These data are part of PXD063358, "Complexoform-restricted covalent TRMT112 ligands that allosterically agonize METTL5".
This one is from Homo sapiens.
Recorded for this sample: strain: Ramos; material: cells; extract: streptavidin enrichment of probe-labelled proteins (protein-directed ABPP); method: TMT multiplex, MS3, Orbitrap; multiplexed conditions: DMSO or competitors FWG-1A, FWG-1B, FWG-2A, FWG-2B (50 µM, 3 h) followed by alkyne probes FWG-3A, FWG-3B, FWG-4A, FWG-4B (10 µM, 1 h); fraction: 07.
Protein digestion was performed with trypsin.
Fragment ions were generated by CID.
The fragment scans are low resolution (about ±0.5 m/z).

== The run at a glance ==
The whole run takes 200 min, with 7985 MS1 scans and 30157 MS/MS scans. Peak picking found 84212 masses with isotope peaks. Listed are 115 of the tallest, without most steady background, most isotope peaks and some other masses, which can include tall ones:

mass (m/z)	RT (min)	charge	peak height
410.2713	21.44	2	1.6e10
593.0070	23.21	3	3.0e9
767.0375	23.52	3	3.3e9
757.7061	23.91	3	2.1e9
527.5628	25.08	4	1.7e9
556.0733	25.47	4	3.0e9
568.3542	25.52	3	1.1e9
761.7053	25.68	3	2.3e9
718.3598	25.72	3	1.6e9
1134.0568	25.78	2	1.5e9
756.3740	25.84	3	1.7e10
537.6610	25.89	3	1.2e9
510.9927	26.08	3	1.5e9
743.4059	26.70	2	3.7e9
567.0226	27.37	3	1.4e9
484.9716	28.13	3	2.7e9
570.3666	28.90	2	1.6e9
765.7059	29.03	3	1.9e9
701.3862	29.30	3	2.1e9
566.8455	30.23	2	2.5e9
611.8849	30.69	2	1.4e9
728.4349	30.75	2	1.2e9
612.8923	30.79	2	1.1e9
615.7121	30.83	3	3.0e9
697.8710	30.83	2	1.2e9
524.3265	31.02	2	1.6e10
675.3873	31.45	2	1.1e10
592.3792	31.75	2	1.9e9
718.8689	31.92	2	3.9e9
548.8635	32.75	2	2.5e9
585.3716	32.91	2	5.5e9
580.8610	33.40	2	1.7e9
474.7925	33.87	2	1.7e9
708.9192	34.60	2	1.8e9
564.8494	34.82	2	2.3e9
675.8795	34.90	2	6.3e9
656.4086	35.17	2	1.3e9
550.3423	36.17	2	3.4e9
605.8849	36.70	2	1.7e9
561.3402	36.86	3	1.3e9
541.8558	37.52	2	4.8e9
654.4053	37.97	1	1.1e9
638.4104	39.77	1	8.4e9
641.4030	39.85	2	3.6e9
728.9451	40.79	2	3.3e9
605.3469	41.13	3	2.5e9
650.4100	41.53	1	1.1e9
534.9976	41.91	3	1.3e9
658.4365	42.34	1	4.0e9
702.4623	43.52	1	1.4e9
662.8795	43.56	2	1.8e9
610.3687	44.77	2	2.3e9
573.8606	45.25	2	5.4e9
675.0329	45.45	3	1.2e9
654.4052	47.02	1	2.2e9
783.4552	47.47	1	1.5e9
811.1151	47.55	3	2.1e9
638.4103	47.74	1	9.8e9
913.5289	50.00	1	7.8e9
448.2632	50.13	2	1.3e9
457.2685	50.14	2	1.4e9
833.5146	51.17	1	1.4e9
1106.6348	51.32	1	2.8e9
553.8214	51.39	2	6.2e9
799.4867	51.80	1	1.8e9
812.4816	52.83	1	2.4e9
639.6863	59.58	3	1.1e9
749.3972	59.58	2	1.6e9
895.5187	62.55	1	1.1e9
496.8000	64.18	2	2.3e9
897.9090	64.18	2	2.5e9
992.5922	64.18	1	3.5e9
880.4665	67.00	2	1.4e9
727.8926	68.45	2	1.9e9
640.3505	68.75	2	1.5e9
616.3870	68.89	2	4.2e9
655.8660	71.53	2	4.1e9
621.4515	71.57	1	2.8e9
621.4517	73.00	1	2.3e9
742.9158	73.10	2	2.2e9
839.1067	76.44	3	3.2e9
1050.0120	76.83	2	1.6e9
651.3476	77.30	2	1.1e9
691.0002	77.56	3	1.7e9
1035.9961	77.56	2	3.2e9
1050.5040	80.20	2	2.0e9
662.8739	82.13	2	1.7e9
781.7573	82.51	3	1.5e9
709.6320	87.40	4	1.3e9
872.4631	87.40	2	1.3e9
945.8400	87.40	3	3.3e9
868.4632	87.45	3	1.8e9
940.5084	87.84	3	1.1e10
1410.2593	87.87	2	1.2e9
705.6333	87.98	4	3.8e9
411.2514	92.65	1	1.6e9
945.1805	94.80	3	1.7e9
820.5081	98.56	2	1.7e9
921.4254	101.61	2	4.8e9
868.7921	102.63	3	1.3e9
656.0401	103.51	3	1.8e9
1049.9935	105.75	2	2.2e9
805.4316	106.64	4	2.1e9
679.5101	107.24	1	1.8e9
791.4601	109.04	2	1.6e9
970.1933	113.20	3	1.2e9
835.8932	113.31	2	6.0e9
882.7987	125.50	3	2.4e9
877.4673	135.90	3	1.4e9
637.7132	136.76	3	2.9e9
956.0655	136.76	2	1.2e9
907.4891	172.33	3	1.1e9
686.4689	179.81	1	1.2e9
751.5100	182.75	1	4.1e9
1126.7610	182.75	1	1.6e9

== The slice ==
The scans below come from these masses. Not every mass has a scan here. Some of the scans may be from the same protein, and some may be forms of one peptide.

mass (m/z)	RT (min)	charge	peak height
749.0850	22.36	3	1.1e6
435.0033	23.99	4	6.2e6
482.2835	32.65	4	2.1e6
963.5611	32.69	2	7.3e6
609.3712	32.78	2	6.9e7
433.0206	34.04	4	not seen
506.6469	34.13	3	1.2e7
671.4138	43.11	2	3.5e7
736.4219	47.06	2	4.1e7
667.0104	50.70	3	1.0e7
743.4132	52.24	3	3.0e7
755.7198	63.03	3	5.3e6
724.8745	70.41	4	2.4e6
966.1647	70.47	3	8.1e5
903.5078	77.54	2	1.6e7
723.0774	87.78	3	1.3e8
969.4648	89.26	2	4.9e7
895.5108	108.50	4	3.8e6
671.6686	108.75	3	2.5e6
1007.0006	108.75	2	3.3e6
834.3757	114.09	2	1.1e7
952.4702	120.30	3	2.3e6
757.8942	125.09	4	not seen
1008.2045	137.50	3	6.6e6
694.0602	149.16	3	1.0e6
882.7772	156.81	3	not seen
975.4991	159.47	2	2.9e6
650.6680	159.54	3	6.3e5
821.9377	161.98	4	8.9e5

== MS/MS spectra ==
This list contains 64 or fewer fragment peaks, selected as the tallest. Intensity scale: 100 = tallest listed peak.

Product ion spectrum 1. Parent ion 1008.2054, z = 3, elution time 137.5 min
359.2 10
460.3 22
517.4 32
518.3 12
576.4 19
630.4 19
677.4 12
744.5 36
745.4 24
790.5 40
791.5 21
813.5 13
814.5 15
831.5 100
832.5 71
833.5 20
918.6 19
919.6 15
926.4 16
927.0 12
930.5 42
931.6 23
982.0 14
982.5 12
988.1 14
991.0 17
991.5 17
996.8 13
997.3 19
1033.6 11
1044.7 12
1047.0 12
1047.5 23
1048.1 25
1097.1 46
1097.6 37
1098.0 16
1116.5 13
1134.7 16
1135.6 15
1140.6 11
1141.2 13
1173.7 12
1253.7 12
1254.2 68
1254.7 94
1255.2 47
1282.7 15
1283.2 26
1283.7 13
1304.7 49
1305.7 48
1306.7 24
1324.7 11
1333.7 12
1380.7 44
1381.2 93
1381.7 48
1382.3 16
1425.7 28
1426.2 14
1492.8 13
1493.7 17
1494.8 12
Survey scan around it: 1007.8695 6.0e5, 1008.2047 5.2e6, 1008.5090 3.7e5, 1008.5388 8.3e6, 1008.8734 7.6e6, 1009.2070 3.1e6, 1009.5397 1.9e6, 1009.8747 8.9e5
Candidate: (+304.21)-GTITIQDTGIGMTQEELVSNLGTIAR
Probability correct: 99%
Also possible: none
Protein: Heat shock protein 75 kDa, mitochondrial (TRAP1, Q12931)
Fragment matches:
| m/z | ion |
|---|---|
| 831.5 | y8 or y15(2+) |
| 1304.7 | b10 |
| 1305.7 | b10 isotope |
| 930.5 | y9 |
| 790.5 | b5 |
| 744.5 | y7 |
| 517.4 | y5 |
| 931.6 | y9 isotope |
| 460.3 | y4 |
| 791.5 | b5 isotope |
| 630.4 | y6 |
| 918.6 | b6 |
| 576.4 | b3 |
| 1134.7 | b8 |
| 814.5 | y8-17 |
| 1282.7 | b22(2+) |
| 1492.8 | b12 |
| 813.5 | y8-18 |
| 677.4 | b4 |
| 1253.7 | b21(2+) |
| 518.3 | y5 isotope |
| 1047.0 | b17(2+) |
| 1173.7 | y22(2+) or b9-18 |
| 1033.6 | b7 |
| 1140.6 | b19(2+) |
| 359.2 | y3 |

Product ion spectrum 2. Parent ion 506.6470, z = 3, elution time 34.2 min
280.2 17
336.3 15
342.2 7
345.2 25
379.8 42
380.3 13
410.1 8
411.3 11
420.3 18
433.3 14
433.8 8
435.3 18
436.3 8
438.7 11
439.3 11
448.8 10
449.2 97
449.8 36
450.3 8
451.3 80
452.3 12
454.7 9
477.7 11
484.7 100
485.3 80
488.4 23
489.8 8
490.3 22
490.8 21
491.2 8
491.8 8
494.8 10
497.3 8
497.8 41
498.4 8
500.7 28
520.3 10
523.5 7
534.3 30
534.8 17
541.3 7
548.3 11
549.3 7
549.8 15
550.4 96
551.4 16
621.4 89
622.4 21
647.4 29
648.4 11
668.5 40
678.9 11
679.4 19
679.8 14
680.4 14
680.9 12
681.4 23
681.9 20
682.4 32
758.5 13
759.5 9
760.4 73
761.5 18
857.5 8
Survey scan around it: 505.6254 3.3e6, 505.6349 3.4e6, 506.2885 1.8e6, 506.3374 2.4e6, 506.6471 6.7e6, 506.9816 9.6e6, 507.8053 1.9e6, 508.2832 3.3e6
Candidate: (+304.21)-DQVLHAVK(+304.21)
Probability correct: 99%
Also possible: none
Protein: Rhotekin-2 (RTKN2, Q8IZC4)
Fragment matches:
| m/z | ion |
|---|---|
| 484.7 | b6(2+) |
| 449.2 | b5(2+) |
| 550.4 | y2 |
| 621.4 | y3 |
| 451.3 | y1 |
| 760.4 | b4 |
| 379.8 | y4(2+) |
| 534.3 | b7(2+) |
| 647.4 | b3 |
| 500.7 | p-18(3+) |
| 622.4 | y3 isotope |
| 761.5 | b4 isotope |
| 420.3 | b1 |
| 551.4 | y2 isotope |
| 549.8 | y7(2+) |
| 433.3 | y1-18 |
| 758.5 | y4 |
| 452.3 | y1 isotope |
| 648.4 | b3 isotope |
| 548.3 | b2 |
| 520.3 | a2 |

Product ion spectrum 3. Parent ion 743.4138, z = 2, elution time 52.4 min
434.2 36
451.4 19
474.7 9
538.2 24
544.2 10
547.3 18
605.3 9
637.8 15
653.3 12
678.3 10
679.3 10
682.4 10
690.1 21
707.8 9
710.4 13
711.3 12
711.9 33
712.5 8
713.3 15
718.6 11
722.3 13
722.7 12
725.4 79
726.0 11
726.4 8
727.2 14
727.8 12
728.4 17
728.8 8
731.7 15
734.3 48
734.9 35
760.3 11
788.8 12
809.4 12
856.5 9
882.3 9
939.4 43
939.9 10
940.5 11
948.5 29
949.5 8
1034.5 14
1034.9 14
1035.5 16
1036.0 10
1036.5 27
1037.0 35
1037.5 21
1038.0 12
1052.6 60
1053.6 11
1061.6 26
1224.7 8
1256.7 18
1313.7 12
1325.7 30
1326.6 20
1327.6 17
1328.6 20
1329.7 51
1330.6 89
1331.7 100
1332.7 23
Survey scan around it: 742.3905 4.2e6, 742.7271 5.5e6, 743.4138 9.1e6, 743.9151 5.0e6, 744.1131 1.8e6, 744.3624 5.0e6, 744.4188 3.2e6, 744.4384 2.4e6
Candidate: (+304.21)-ELGSSVALYSR
Probability correct: 80%
Also possible: none
Protein: Heat shock protein 75 kDa, mitochondrial (TRAP1, Q12931), if the peptide is right
Fragment matches:
| m/z | ion |
|---|---|
| 1052.6 | y10 |
| 734.3 | p-18(2+) |
| 939.4 | y9 |
| 434.2 | b1 |
| 948.5 | b7 |
| 1061.6 | b8 |
| 538.2 | y4 |
| 547.3 | b2 |
| 1035.5 | y10-17 |
| 1034.5 | y10-18 |
| 760.3 | b5-18 |
| 1053.6 | y10 isotope |
| 882.3 | y8 |
| 1224.7 | b9 |
| 949.5 | b7 isotope |

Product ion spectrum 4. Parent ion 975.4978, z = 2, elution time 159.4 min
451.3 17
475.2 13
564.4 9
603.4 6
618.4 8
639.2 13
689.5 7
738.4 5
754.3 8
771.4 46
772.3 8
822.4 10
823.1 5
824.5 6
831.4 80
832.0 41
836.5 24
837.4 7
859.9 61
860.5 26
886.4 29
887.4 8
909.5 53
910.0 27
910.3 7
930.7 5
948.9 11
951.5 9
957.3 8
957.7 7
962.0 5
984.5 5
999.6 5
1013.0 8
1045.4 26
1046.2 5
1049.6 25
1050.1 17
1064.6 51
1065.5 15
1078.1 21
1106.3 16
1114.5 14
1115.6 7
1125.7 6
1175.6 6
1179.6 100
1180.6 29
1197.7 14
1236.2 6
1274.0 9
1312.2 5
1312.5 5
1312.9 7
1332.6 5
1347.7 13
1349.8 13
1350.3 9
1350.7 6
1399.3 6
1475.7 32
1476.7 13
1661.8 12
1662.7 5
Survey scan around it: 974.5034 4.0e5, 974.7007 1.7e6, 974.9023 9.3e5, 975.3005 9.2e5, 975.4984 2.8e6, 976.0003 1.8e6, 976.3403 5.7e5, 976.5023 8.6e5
Candidate: (+304.21)-ALEAFDLDPAQWGVN
Probability correct: 99%
Also possible: none
Protein: Serine hydroxymethyltransferase, mitochondrial (SHMT2, P34897)
Fragment matches:
| m/z | ion |
|---|---|
| 1179.6 | b8 |
| 1064.6 | b7 |
| 771.4 | y7 |
| 1475.7 | b11 |
| 886.4 | y8 |
| 1180.6 | b8 isotope |
| 836.5 | b5 |
| 1065.5 | b7 isotope |
| 1114.5 | y10 |
| 1347.7 | b10 |
| 1476.7 | b11 isotope |
| 475.2 | y4 |
| 1661.8 | b12 |
| 951.5 | b6 |
| 887.4 | y8 isotope |
| 772.3 | y7 isotope |
| 618.4 | b3 |
| 754.3 | y7-17 |
| 1115.6 | y10 isotope |
| 837.4 | b5 isotope |
| 689.5 | b4 |
| 603.4 | y5 |
| 999.6 | y9 |
| 1332.6 | y12 |
| 1662.7 | b12 isotope |

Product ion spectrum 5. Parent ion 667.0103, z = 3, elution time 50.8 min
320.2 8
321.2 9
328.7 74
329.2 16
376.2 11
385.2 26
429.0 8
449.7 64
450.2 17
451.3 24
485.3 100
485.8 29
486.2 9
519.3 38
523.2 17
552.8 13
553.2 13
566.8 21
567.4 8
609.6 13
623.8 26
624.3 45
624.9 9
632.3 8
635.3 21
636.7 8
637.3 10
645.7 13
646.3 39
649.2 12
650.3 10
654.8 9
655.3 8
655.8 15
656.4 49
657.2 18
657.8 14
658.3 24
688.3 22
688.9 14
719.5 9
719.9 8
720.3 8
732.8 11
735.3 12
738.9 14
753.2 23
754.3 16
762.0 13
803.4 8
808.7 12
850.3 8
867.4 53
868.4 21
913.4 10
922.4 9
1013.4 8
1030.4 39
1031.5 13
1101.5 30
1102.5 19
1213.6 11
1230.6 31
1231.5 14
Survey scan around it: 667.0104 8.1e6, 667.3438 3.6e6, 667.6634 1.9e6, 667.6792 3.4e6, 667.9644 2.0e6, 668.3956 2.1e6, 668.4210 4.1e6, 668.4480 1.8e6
Candidate: (+304.21)-TLHIEAYNETFSNR
Probability correct: 99%
Also possible: none
Protein: SEC14-like protein 1 (SEC14L1, Q92503)
Fragment matches:
| m/z | ion |
|---|---|
| 485.3 | b6(2+) |
| 328.7 | b3(2+) |
| 449.7 | b5(2+) |
| 867.4 | y7 |
| 656.4 | b3 |
| 624.3 | y5 |
| 1030.4 | y8 |
| 519.3 | b2 |
| 1230.6 | y10 |
| 1101.5 | y9 |
| 385.2 | b4(2+) |
| 623.8 | b8(2+) |
| 753.2 | y6 |
| 688.3 | b9(2+) |
| 868.4 | y7 isotope |
| 566.8 | b7(2+) |
| 1102.5 | y9 isotope |
| 657.2 | b3 isotope |
| 523.2 | y4 |
| 1231.5 | y10 isotope |
| 738.9 | b10(2+) |
| 1031.5 | y8 isotope |
| 735.3 | y6-18 |
| 376.2 | y3 |
| 913.4 | b13(2+) |
| 850.3 | y7-17 |
| 1013.4 | y8-17 |
| 803.4 | b11-18(2+) |

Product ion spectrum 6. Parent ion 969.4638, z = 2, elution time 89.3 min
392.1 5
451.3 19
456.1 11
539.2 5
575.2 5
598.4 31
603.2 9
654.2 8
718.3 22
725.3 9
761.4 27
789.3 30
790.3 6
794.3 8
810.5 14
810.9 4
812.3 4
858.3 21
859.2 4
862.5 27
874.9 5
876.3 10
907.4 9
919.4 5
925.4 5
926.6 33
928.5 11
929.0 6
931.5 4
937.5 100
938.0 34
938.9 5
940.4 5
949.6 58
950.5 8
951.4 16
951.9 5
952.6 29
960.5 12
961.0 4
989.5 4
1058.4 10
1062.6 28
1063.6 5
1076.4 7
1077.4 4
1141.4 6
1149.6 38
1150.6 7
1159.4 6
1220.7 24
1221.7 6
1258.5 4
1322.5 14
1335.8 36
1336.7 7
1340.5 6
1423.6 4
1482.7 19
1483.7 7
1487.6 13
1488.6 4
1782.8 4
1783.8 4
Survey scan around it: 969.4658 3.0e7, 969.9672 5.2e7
Candidate: (+42.01)-M(+15.99)EHFDASLSTYFK(+304.21)
Probability correct: 99%
Also possible: none
Protein: Very long chain fatty acid elongase 5 (ELOVL5, Q9NYP7)
Fragment matches:
| m/z | ion |
|---|---|
| 949.6 | y5 |
| 1149.6 | y7 |
| 1335.8 | y9 |
| 598.4 | y2 |
| 789.3 | b6 |
| 1062.6 | y6 |
| 761.4 | y3 |
| 862.5 | y4 |
| 1220.7 | y8 |
| 718.3 | b5 |
| 858.3 | b7-18 |
| 451.3 | y1 |
| 1482.7 | y10 |
| 1322.5 | b11-18 |
| 810.5 | y11(2+) |
| 1487.6 | b12 |
| 960.5 | p-18(2+) |
| 456.1 | b3 |
| 876.3 | b7 |
| 1058.4 | b9-18 |
| 603.2 | b4 |
| 950.5 | y5 isotope |
| 1150.6 | y7 isotope |
| 1336.7 | y9 isotope |
| 1483.7 | y10 isotope |
| 1076.4 | b9 |
| 1159.4 | b10-18 |
| 1221.7 | y8 isotope |
| 790.3 | b6 isotope |
| 1340.5 | b11 |
| 874.9 | y12(2+) |
| 1063.6 | y6 isotope |
| 575.2 | a4 |
| 859.2 | b7-18 isotope |
| 1077.4 | b9 isotope |
| 989.5 | b8 |
| 1488.6 | b12 isotope |
| 931.5 | y5-18 |

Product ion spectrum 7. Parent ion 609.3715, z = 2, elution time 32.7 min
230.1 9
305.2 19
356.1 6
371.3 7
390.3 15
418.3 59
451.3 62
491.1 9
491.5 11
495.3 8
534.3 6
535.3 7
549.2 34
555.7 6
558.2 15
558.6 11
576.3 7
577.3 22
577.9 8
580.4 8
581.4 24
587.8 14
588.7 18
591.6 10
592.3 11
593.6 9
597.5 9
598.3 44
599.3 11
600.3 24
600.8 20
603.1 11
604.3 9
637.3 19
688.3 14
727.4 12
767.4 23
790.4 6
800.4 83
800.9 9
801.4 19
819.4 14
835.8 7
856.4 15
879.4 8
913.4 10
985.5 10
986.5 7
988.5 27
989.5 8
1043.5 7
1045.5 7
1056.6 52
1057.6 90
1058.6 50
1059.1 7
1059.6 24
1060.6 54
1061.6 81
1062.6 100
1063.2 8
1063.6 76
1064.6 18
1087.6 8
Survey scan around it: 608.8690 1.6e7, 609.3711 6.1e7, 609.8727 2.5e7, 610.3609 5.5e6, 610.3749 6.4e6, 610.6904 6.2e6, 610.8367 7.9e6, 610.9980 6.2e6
Candidate: unidentified

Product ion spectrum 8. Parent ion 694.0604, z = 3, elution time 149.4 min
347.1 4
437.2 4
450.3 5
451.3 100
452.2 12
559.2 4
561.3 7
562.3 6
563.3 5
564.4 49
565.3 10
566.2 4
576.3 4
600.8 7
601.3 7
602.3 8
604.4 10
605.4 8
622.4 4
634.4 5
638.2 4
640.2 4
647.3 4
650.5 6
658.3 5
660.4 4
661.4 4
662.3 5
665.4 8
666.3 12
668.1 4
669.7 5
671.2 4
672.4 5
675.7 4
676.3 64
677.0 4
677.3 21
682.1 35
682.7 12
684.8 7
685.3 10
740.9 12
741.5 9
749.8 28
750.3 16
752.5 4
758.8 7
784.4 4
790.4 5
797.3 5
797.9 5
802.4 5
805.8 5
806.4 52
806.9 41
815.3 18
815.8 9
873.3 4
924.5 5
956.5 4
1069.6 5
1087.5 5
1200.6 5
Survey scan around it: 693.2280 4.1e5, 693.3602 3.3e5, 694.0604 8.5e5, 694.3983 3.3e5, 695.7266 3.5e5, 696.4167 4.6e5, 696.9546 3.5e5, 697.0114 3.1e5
Candidate: TLTEDEIATILQSTLK(+304.21)
Probability correct: 99%
Also possible: none
Protein: Serine/threonine-protein kinase 4 (STK4, Q13043)
Fragment matches:
| m/z | ion |
|---|---|
| 451.3 | y1 |
| 806.4 | b15-18(2+) |
| 564.4 | y2 |
| 749.8 | b14-18(2+) |
| 815.3 | b15(2+) |
| 452.2 | y1 isotope |
| 565.3 | y2 isotope |
| 604.4 | y8(2+) |
| 665.4 | y3 |
| 600.8 | b11(2+) |
| 1069.6 | b10-18 |
| 1087.5 | b10 |
| 802.4 | b7 |
| 1200.6 | b11 |
| 873.3 | b8 |
| 752.5 | y4 |
| 956.5 | b9-18 |
| 784.4 | b7-18 |

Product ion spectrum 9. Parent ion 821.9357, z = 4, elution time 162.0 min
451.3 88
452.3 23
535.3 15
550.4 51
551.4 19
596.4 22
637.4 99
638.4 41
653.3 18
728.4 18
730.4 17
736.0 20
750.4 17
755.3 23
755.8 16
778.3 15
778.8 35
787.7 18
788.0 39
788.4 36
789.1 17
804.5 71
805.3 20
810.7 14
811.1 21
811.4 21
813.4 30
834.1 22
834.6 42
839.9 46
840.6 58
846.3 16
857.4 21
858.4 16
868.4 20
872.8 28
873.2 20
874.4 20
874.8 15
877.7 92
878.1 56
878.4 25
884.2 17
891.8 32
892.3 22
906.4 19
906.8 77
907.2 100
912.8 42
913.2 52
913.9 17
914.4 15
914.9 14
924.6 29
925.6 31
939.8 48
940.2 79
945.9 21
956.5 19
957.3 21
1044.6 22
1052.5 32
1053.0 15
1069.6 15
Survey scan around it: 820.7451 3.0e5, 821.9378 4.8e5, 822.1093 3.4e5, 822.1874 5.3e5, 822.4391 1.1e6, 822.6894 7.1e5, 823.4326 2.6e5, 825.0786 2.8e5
Candidate: (+304.21)-FFEEVLLFEDELHDHGVSSLSVK(+304.21)
Probability correct: 99%
Also possible: none
Protein: TIP41-like protein (TIPRL, O75663)
Fragment matches:
| m/z | ion |
|---|---|
| 637.4 | y3 |
| 451.3 | y1 |
| 550.4 | y2 |
| 912.8 | b21(3+) |
| 638.4 | y3 isotope |
| 788.0 | b17(3+) |
| 1052.5 | y16(2+) |
| 924.6 | y6 |
| 857.4 | b4 |
| 956.5 | b5 |
| 551.4 | y2 isotope |
| 728.4 | b3 |
| 750.4 | y4 |
| 1069.6 | b6 |

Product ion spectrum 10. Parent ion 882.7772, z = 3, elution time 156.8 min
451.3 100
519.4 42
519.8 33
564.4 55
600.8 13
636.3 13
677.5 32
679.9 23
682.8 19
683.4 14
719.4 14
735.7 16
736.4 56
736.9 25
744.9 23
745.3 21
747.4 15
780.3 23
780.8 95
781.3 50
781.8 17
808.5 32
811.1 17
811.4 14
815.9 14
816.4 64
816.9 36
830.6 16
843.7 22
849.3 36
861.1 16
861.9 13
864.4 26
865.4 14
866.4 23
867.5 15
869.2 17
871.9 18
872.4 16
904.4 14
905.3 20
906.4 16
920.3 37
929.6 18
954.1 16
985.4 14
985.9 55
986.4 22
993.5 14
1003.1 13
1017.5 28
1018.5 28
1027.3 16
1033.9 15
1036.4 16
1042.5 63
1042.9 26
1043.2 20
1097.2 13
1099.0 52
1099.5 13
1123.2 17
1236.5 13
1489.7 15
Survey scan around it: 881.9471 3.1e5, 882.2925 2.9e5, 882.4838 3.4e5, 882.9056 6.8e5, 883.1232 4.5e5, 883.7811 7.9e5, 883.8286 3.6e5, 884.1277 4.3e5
Candidate: unknown

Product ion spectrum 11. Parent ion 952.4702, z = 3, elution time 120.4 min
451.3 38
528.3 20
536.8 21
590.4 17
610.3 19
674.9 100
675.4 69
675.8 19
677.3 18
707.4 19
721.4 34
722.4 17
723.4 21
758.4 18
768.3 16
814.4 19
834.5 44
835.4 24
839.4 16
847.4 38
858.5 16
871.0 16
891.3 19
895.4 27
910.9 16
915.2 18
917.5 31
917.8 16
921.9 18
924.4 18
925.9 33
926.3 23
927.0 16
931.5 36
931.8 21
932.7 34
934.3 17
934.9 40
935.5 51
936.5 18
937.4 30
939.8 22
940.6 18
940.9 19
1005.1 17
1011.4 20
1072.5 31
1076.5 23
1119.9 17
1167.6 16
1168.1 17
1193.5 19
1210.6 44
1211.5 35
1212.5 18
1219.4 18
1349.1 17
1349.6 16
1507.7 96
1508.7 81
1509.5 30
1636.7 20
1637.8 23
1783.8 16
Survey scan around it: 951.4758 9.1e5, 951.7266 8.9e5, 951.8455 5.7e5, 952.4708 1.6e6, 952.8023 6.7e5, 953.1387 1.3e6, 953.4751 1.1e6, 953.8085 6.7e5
Candidate: (+304.21)-GDIMITHFEPSISFEGLC(+57.02)NEVR
Probability correct: 99%
Also possible: none
Protein: Protein kinase C iota type (PRKCI, P41743)
Fragment matches:
| m/z | ion |
|---|---|
| 674.9 | b9(2+) or y17(3+) |
| 1507.7 | y13 |
| 1508.7 | y13 isotope |
| 935.5 | b6 |
| 1210.6 | y10 |
| 834.5 | b5 |
| 847.4 | y7 |
| 931.5 | b14-18(2+) |
| 1211.5 | y10 isotope |
| 721.4 | b4 |
| 1072.5 | b7 |
| 917.5 | b6-18 |
| 835.4 | b5 isotope |
| 1637.8 | y14 isotope |
| 536.8 | b7(2+) |
| 723.4 | b10(2+) |
| 1636.7 | y14 |
| 1011.4 | y17(2+) |
| 814.4 | b12-18(2+) |
| 610.3 | b8(2+) |
| 1193.5 | y10-17 |
| 936.5 | b6 isotope |
| 677.3 | y5 |
| 1005.1 | b15(2+) |
| 590.4 | b3 |
| 722.4 | b4 isotope |
| 1783.8 | y15 |

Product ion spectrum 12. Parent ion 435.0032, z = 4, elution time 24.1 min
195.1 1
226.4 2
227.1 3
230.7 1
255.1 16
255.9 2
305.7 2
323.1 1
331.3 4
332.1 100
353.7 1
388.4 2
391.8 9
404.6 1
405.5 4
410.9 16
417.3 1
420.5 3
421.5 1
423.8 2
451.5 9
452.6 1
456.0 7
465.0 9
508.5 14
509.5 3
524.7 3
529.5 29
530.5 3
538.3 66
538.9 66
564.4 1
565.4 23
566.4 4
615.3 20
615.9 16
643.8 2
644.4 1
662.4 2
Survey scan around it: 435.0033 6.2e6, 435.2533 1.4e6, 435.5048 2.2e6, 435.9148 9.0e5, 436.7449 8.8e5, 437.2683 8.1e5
Candidate: HK(+304.21)GDVSFPGGK(+304.21)
Probability correct: 99%
Also possible: none
Protein: Mitochondrial coenzyme A diphosphatase NUDT8 (NUDT8, Q8WV74)
Fragment matches:
| m/z | ion |
|---|---|
| 332.1 | y4(2+) |
| 538.3 | b7(2+) |
| 529.5 | b7-18(2+) |
| 565.4 | y3 |
| 615.3 | b9(2+) |
| 255.1 | y2(2+) |
| 410.9 | b9(3+) |
| 508.5 | y2 |
| 391.8 | b8(3+) |
| 451.5 | y1 |
| 465.0 | b6(2+) |
| 566.4 | y3 isotope |
| 405.5 | y5(2+) |
| 509.5 | y2 isotope |
| 226.4 | y1(2+) |
| 662.4 | y4 |
| 452.6 | y1 isotope |

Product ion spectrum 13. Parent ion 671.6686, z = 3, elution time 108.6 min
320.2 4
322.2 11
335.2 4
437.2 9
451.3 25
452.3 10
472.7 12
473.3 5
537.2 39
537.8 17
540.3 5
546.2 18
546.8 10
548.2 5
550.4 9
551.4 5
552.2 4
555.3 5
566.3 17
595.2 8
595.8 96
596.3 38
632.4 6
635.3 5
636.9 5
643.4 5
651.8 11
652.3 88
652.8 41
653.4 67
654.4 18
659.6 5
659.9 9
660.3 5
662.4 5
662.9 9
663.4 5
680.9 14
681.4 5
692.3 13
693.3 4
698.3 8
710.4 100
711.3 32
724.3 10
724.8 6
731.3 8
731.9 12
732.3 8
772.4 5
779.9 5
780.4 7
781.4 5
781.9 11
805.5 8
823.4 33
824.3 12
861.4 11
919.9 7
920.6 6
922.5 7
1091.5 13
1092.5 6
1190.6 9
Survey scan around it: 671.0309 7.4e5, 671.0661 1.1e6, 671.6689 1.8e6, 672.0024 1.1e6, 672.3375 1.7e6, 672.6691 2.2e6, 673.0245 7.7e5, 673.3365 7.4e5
Candidate: (+304.21)-VMYYTEVIGSEDFR
Probability correct: 98%
Also possible: none
Protein: SEC14-like protein 1 (SEC14L1, Q92503)
Fragment matches:
| m/z | ion |
|---|---|
| 710.4 | y6 |
| 595.8 | b7(2+) |
| 652.3 | b8(2+) |
| 823.4 | y7 |
| 711.3 | y6 isotope |
| 566.3 | y4 |
| 680.9 | b9(2+) |
| 1091.5 | b6 |
| 692.3 | y6-18 |
| 824.3 | y7 isotope |
| 861.4 | b4 |
| 322.2 | y2 |
| 724.3 | b10(2+) |
| 437.2 | y3 |
| 1190.6 | b7 |
| 698.3 | b3 |
| 922.5 | y8 |
| 919.9 | b13(2+) |
| 1092.5 | b6 isotope |
| 635.3 | y5-18 |
| 548.2 | y4-18 |
| 643.4 | b8-18(2+) |

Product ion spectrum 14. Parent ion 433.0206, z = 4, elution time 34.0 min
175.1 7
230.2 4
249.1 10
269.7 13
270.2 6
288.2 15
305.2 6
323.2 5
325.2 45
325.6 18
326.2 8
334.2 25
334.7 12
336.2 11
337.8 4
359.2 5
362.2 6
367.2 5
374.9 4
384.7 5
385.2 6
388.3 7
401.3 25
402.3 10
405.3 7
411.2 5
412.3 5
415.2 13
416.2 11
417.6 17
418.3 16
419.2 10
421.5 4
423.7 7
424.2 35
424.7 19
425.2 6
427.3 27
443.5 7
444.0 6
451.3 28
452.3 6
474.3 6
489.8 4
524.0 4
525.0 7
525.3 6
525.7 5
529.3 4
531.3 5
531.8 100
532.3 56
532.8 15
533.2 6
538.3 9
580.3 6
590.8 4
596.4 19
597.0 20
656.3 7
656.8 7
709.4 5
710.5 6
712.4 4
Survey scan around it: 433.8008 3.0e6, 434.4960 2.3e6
Candidate: (+304.21)-IPK(+304.21)DEHILR
Probability correct: 99%
Also possible: none
Protein: SEC14-like protein 1 (SEC14L1, Q92503) (or a close relative)
Fragment matches:
| m/z | ion |
|---|---|
| 531.8 | b4(2+) |
| 325.2 | y5-18(2+) |
| 401.3 | y3 |
| 334.2 | y5(2+) |
| 596.4 | b5(2+) |
| 418.3 | b1 |
| 288.2 | y2 |
| 269.7 | y4(2+) |
| 402.3 | y3 isotope |
| 538.3 | y4 |
| 175.1 | y1 |

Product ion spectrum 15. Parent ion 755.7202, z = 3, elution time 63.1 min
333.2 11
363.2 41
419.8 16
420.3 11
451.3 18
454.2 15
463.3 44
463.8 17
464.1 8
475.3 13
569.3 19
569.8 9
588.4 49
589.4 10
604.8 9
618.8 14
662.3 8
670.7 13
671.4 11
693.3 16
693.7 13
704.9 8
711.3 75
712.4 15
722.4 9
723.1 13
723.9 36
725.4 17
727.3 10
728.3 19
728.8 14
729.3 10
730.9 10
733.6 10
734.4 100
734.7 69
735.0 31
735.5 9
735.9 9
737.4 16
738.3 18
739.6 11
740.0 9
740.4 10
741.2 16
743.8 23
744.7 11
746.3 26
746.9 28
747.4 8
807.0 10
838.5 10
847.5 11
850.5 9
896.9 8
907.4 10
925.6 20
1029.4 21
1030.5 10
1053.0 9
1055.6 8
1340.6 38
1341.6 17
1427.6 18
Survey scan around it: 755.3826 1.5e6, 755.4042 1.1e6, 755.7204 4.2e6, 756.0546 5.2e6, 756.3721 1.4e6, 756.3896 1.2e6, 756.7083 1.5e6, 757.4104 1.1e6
Candidate: (+304.21)-GILHLSPDVYQEM(+15.99)EASR
Probability correct: 99%
Also possible: none
Protein: Double-stranded RNA-binding protein Staufen homolog 2 (STAU2, Q9NUL3)
Fragment matches:
| m/z | ion |
|---|---|
| 588.4 | b3 |
| 463.3 | b6(2+) |
| 363.2 | b4(2+) |
| 1340.6 | y11 |
| 1029.4 | y8 |
| 925.6 | b6 |
| 569.3 | b8(2+) |
| 738.3 | y6 |
| 1427.6 | y12 |
| 725.4 | b4 |
| 1341.6 | y11 isotope |
| 419.8 | b5(2+) |
| 618.8 | b9(2+) |
| 670.7 | y11(2+) |
| 475.3 | b2 |
| 333.2 | y3 |
| 838.5 | b5 |
| 589.4 | b3 isotope |
| 1030.5 | y8 isotope |

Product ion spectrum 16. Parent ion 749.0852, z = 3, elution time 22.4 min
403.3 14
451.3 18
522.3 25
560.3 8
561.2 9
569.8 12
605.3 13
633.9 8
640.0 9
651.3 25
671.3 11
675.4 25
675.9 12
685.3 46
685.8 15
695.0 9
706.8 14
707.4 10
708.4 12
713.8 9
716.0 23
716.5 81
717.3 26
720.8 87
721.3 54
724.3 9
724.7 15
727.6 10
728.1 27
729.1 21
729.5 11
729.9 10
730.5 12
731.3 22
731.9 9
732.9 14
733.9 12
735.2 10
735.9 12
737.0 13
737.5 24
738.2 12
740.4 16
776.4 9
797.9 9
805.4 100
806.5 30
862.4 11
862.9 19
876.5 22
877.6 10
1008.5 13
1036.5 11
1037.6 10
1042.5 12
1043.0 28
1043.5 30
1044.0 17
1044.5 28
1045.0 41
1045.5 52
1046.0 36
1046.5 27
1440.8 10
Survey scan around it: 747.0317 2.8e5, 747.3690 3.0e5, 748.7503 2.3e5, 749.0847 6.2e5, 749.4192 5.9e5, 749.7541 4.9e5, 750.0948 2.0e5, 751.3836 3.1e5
Candidate: (+304.21)-K(+304.21)GAEGSAC(+57.02)APGEAK(+304.21)
Probability correct: 99%
Also possible: none
Protein: Zinc finger protein 516 (ZNF516, Q92618)
Fragment matches:
| m/z | ion |
|---|---|
| 805.4 | y5 |
| 720.8 | b9(2+) |
| 685.3 | b8(2+) |
| 806.5 | y5 isotope |
| 522.3 | y2 |
| 651.3 | y3 |
| 737.5 | b1 |
| 876.5 | y6 |
| 862.9 | b12(2+) |
| 451.3 | y1 |
| 403.3 | y5(2+) |
| 605.3 | b7(2+) |
| 708.4 | y4 |
| 1036.5 | y7 |
| 877.6 | y6 isotope |
| 1440.8 | b9 |
| 797.9 | b11(2+) |

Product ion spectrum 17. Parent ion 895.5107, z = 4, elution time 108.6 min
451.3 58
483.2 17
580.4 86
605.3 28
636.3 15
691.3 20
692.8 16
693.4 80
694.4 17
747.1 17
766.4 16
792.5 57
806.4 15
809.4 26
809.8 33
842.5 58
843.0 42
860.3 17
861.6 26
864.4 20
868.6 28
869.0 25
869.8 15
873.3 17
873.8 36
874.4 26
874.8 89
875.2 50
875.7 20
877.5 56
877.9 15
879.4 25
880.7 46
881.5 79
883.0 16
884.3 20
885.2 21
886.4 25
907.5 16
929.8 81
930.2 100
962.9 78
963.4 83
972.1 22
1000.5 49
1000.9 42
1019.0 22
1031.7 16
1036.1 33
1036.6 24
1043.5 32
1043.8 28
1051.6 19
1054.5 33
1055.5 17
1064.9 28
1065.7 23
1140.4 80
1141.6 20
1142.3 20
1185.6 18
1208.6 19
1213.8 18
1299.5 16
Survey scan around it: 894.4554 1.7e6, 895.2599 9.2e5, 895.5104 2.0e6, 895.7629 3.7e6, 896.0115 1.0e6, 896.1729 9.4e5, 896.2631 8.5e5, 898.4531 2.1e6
Candidate: (+304.21)-K(+304.21)LDEDSLTK(+304.21)QPEEVFDVLEK(+304.21)
Probability correct: 99%
Also possible: none
Protein: Serine/threonine-protein kinase 4 (STK4, Q13043)
Fragment matches:
| m/z | ion |
|---|---|
| 930.2 | b16(3+) |
| 580.4 | y2 |
| 693.4 | y3 |
| 451.3 | y1 |
| 842.5 | b14(3+) |
| 792.5 | y4 |
| 1000.5 | b18(3+) |
| 1054.5 | y6 |
| 1036.1 | b10(2+) |
| 605.3 | b5(2+) |
| 972.1 | b9(2+) |
| 1185.6 | y15(2+) |
| 1213.8 | b13(2+) |
| 1055.5 | y6 isotope |
| 694.4 | y3 isotope |
| 483.2 | b3(2+) |
| 907.5 | y5 |

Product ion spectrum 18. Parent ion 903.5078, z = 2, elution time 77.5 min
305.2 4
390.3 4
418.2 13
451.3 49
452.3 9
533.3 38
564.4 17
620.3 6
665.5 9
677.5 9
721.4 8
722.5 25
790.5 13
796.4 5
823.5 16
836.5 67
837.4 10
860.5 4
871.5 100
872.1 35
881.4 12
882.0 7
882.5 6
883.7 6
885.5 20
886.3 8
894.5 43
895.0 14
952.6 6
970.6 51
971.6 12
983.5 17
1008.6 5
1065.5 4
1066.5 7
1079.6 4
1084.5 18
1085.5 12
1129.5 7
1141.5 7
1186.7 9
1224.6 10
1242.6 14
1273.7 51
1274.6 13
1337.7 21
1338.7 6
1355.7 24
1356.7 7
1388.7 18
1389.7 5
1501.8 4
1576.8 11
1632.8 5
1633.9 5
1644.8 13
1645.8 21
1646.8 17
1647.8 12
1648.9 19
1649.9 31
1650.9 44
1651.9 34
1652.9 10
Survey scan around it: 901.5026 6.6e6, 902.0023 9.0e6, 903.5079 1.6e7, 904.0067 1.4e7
Candidate: (+304.21)-LDSTDFTGTIK(+304.21)
Probability correct: 99%
Also possible: none
Protein: Transferrin receptor protein 1 (TFRC, P02786)
Fragment matches:
| m/z | ion |
|---|---|
| 836.5 | b5 |
| 1273.7 | y9 |
| 970.6 | y6 |
| 451.3 | y1 |
| 894.5 | p-18(2+) |
| 533.3 | b2 |
| 722.5 | y4 |
| 1355.7 | b10 |
| 1337.7 | b10-18 |
| 1084.5 | b7 |
| 1388.7 | y10 |
| 983.5 | b6 |
| 564.4 | y2 |
| 823.5 | y5 |
| 1242.6 | b9 |
| 1274.6 | y9 isotope |
| 418.2 | b1 |
| 971.6 | y6 isotope |
| 837.4 | b5 isotope |
| 1224.6 | b9-18 |
| 452.3 | y1 isotope |
| 665.5 | y3 |
| 1186.7 | y8 |
| 721.4 | b4 |
| 1356.7 | b10 isotope |
| 1141.5 | b8 |
| 1066.5 | b7-18 |
| 620.3 | b3 |
| 952.6 | y6-18 |
| 1389.7 | y10 isotope |
| 390.3 | a1 |

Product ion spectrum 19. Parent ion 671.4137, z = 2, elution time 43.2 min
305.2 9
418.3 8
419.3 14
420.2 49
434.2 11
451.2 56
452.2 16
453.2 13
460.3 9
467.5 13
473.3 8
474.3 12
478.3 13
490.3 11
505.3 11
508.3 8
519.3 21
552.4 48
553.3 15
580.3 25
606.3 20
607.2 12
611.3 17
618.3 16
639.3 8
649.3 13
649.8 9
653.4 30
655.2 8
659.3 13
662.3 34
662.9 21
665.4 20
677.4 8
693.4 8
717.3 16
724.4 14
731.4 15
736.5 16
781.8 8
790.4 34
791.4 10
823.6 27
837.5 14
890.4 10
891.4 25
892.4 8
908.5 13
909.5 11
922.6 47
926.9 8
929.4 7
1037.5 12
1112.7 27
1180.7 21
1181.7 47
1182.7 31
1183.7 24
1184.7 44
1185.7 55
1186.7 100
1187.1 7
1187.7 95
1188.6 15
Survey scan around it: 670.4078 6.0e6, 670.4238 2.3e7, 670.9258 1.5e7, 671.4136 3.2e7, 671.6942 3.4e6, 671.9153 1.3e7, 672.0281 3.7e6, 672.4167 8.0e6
Candidate: (+304.21)-DVSALTK(+304.21)
Probability correct: 99%
Also possible: none
Protein: RNA-binding protein PNO1 (PNO1, Q9NRX1)
Fragment matches:
| m/z | ion |
|---|---|
| 451.2 | y1 |
| 420.2 | b1 |
| 552.4 | y2 |
| 922.6 | y6 |
| 790.4 | b5 |
| 662.3 | p-18(2+) |
| 823.6 | y5 |
| 891.4 | b6 |
| 519.3 | b2 |
| 665.4 | y3 |
| 606.3 | b3 |
| 452.2 | y1 isotope |
| 736.5 | y4 |
| 553.3 | y2 isotope |
| 649.3 | a4 |
| 659.3 | b4-18 |
| 791.4 | b5 isotope |
| 892.4 | b6 isotope |
| 677.4 | b4 |

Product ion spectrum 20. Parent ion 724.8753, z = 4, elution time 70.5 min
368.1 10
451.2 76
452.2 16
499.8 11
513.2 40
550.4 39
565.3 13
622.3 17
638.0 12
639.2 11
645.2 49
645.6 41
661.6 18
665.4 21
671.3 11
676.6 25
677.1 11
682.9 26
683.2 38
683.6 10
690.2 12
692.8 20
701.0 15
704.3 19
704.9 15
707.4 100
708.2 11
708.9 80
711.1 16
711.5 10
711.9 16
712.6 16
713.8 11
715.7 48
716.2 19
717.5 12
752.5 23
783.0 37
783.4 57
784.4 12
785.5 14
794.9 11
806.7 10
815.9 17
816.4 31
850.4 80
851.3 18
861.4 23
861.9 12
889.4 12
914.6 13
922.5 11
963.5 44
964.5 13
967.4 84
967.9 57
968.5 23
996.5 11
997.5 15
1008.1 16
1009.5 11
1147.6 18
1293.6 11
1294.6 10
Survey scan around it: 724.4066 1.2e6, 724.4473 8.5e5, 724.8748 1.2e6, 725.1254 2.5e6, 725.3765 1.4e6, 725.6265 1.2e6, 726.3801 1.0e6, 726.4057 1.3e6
Candidate: (+304.21)-IM(+15.99)GLDLPDGGHLTHGYM(+15.99)SDVK(+304.21)
Probability correct: 99%
Also possible: none
Protein: Serine hydroxymethyltransferase, mitochondrial (SHMT2, P34897)
Fragment matches:
| m/z | ion |
|---|---|
| 707.4 | a4 |
| 967.4 | y15(2+) |
| 850.4 | b5 |
| 451.2 | y1 |
| 783.4 | b19(3+) |
| 645.2 | b10(2+) |
| 963.5 | b6 |
| 550.4 | y2 |
| 683.2 | y16(3+) |
| 816.4 | b20(3+) |
| 861.4 | y13(2+) |
| 752.5 | y4 |
| 665.4 | y3 |
| 851.3 | b5 isotope |
| 1147.6 | a8 |
| 622.3 | b3 |
| 452.2 | y1 isotope |
| 704.9 | b11-18(2+) |
| 964.5 | b6 isotope |
| 565.3 | b2 |
| 889.4 | b14(2+) |

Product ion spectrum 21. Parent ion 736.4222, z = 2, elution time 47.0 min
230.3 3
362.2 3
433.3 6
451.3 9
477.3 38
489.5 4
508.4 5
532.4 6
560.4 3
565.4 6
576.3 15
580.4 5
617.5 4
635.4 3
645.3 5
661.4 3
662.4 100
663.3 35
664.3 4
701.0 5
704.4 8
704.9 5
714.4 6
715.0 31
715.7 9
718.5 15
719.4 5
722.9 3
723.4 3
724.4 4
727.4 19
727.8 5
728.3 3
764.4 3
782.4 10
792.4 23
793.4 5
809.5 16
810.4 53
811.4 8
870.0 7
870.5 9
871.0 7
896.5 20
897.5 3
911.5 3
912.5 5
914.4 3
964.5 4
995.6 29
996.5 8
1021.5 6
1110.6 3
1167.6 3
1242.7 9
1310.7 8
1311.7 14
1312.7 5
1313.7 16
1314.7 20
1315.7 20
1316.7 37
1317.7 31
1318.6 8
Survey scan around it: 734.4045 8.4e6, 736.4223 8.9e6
Compared with scan 12, the neutral mass is about 265.15 Da lighter. Shared peaks include that scan's y1, y2, y3 and y4.
Candidate: (+304.21)-GDVSFPGGK(+304.21)
Probability correct: 99%
Also possible: none
Protein: Mitochondrial coenzyme A diphosphatase NUDT8 (NUDT8, Q8WV74)
Fragment matches:
| m/z | ion |
|---|---|
| 662.4 | y4 |
| 810.4 | b5 |
| 477.3 | b2 |
| 995.6 | y7 |
| 792.4 | b5-18 |
| 896.5 | y6 |
| 727.4 | p-18(2+) |
| 809.5 | y5 |
| 576.3 | b3 |
| 782.4 | a5 |
| 451.3 | y1 |
| 996.5 | y7 isotope |
| 811.4 | b5 isotope |
| 433.3 | y1-18 |
| 565.4 | y3 |
| 1021.5 | b8 |
| 508.4 | y2 |
| 964.5 | b7 |
| 1110.6 | y8 |
| 635.4 | a4 |
| 897.5 | y6 isotope |
| 362.2 | b1 |

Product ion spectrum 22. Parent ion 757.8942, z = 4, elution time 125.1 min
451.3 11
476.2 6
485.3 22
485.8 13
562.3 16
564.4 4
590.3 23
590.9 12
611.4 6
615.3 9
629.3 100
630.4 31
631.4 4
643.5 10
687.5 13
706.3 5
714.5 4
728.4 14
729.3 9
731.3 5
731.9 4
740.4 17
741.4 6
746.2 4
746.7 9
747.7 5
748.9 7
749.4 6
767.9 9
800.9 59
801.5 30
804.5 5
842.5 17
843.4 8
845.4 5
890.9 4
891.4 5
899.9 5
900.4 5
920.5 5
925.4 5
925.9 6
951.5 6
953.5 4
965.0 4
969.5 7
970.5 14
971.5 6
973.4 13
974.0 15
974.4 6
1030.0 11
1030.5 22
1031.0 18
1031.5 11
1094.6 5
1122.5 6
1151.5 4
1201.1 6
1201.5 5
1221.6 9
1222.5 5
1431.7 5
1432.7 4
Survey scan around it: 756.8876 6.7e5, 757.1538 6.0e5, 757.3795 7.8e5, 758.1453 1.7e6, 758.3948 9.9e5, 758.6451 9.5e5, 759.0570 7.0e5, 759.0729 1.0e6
Candidate: EK(+304.21)PYFPIPEEYTFIQNVPLEDR
Probability correct: 90%
Also possible: none
Protein: Heterogeneous nuclear ribonucleoprotein U (HNRNPU, Q00839)
Fragment matches:
| m/z | ion |
|---|---|
| 629.3 | y5 |
| 630.4 | y5 isotope |
| 590.3 | b7(2+) |
| 485.3 | b5(2+) |
| 1031.0 | y17(2+) |
| 842.5 | y7 |
| 562.3 | b2 |
| 974.0 | b13(2+) |
| 728.4 | y6 |
| 970.5 | y8 |
| 1030.0 | b14(2+) |
| 767.9 | b10(2+) |
| 843.4 | y7 isotope |
| 969.5 | b5 |
| 611.4 | y5-18 |
| 951.5 | b5-18 |
| 971.5 | y8 isotope |
| 804.5 | b4-18 |
| 925.4 | y15(2+) |
| 899.9 | b12(2+) |
| 953.5 | y8-17 |
| 890.9 | b12-18(2+) |

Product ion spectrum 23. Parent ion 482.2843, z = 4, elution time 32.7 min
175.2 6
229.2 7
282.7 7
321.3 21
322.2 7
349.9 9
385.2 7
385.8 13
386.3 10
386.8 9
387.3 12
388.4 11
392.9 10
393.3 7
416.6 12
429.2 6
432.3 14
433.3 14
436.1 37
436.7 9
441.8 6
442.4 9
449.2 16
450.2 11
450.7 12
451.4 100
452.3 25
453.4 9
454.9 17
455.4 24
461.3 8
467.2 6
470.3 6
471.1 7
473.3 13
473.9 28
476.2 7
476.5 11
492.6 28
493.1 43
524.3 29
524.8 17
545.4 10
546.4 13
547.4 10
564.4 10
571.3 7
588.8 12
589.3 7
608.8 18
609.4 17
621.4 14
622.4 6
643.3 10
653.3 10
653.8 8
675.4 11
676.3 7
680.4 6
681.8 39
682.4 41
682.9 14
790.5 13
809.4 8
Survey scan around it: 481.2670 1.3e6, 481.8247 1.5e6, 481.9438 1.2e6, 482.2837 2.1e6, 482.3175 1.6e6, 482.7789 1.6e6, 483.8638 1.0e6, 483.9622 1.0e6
Candidate: (+304.21)-M(+15.99)YK(+304.21)EEGLK(+304.21)
Probability correct: 99%
Also possible: none
Protein: Solute carrier family 25 member 3 (SLC25A3, Q00325)
Fragment matches:
| m/z | ion |
|---|---|
| 451.4 | y1 |
| 682.4 | b6(2+) |
| 621.4 | y3 |
| 546.4 | y2-18 |
| 588.8 | b4(2+) |
| 653.3 | b5(2+) |
| 564.4 | y2 |
| 282.7 | y2(2+) |
| 622.4 | y3 isotope |

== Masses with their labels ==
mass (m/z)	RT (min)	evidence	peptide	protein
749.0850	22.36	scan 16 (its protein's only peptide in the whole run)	(+304.21)-K(+304.21)GAEGSAC(+57.02)APGEAK(+304.21)	ZNF516 (rests on one peptide)
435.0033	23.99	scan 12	HK(+304.21)GDVSFPGGK(+304.21)	NUDT8
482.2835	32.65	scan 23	(+304.21)-M(+15.99)YK(+304.21)EEGLK(+304.21)	SLC25A3
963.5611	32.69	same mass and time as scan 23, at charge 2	(+304.21)-M(+15.99)YK(+304.21)EEGLK(+304.21)	SLC25A3
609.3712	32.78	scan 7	no label	-
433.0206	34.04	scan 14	(+304.21)-IPK(+304.21)DEHILR	SEC14L1 (or a close relative)
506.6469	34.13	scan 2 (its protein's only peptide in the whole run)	(+304.21)-DQVLHAVK(+304.21)	RTKN2 (rests on one peptide)
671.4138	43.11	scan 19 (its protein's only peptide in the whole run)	(+304.21)-DVSALTK(+304.21)	PNO1 (rests on one peptide)
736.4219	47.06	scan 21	(+304.21)-GDVSFPGGK(+304.21)	NUDT8
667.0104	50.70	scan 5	(+304.21)-TLHIEAYNETFSNR	SEC14L1
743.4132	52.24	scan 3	(+304.21)-ELGSSVALYSR (uncertain)	TRAP1, if the peptide is right
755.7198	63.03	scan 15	(+304.21)-GILHLSPDVYQEM(+15.99)EASR	STAU2
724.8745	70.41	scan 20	(+304.21)-IM(+15.99)GLDLPDGGHLTHGYM(+15.99)SDVK(+304.21)	SHMT2
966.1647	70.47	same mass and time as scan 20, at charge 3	(+304.21)-IM(+15.99)GLDLPDGGHLTHGYM(+15.99)SDVK(+304.21)	SHMT2
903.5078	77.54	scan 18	(+304.21)-LDSTDFTGTIK(+304.21)	TFRC
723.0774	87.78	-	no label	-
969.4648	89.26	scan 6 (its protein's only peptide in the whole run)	(+42.01)-M(+15.99)EHFDASLSTYFK(+304.21)	ELOVL5 (rests on one peptide)
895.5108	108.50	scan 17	(+304.21)-K(+304.21)LDEDSLTK(+304.21)QPEEVFDVLEK(+304.21)	STK4
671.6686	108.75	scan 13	(+304.21)-VMYYTEVIGSEDFR	SEC14L1
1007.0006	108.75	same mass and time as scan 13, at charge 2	(+304.21)-VMYYTEVIGSEDFR	SEC14L1
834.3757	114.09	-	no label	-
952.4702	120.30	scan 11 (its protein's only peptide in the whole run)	(+304.21)-GDIMITHFEPSISFEGLC(+57.02)NEVR	PRKCI (rests on one peptide)
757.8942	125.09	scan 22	EK(+304.21)PYFPIPEEYTFIQNVPLEDR	HNRNPU
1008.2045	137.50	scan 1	(+304.21)-GTITIQDTGIGMTQEELVSNLGTIAR	TRAP1
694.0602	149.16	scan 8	TLTEDEIATILQSTLK(+304.21)	STK4
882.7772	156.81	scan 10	no label	-
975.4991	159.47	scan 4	(+304.21)-ALEAFDLDPAQWGVN	SHMT2
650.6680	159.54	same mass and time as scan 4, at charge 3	(+304.21)-ALEAFDLDPAQWGVN	SHMT2
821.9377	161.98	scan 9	(+304.21)-FFEEVLLFEDELHDHGVSSLSVK(+304.21)	TIPRL

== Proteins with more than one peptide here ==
- Scans 4 and 20: 2 peptides of Serine hydroxymethyltransferase, mitochondrial (SHMT2, P34897). These scans cover residues 123-137 and 161-181 of its 504 residues.
- Scans 5, 13 and 14: 3 peptides of SEC14-like protein 1 (SEC14L1, Q92503). These scans cover residues 92-105, 274-282 and 668-681 of its 715 residues. 1 of the peptides could also come from a close relative.
- Scans 8 and 17: 2 peptides of Serine/threonine-protein kinase 4 (STK4, Q13043). These scans cover residues 16-35 and 120-135 of its 487 residues.
- Scans 12 and 21: 2 peptides of Mitochondrial coenzyme A diphosphatase NUDT8 (NUDT8, Q8WV74). These scans cover residues 60-70 of its 236 residues.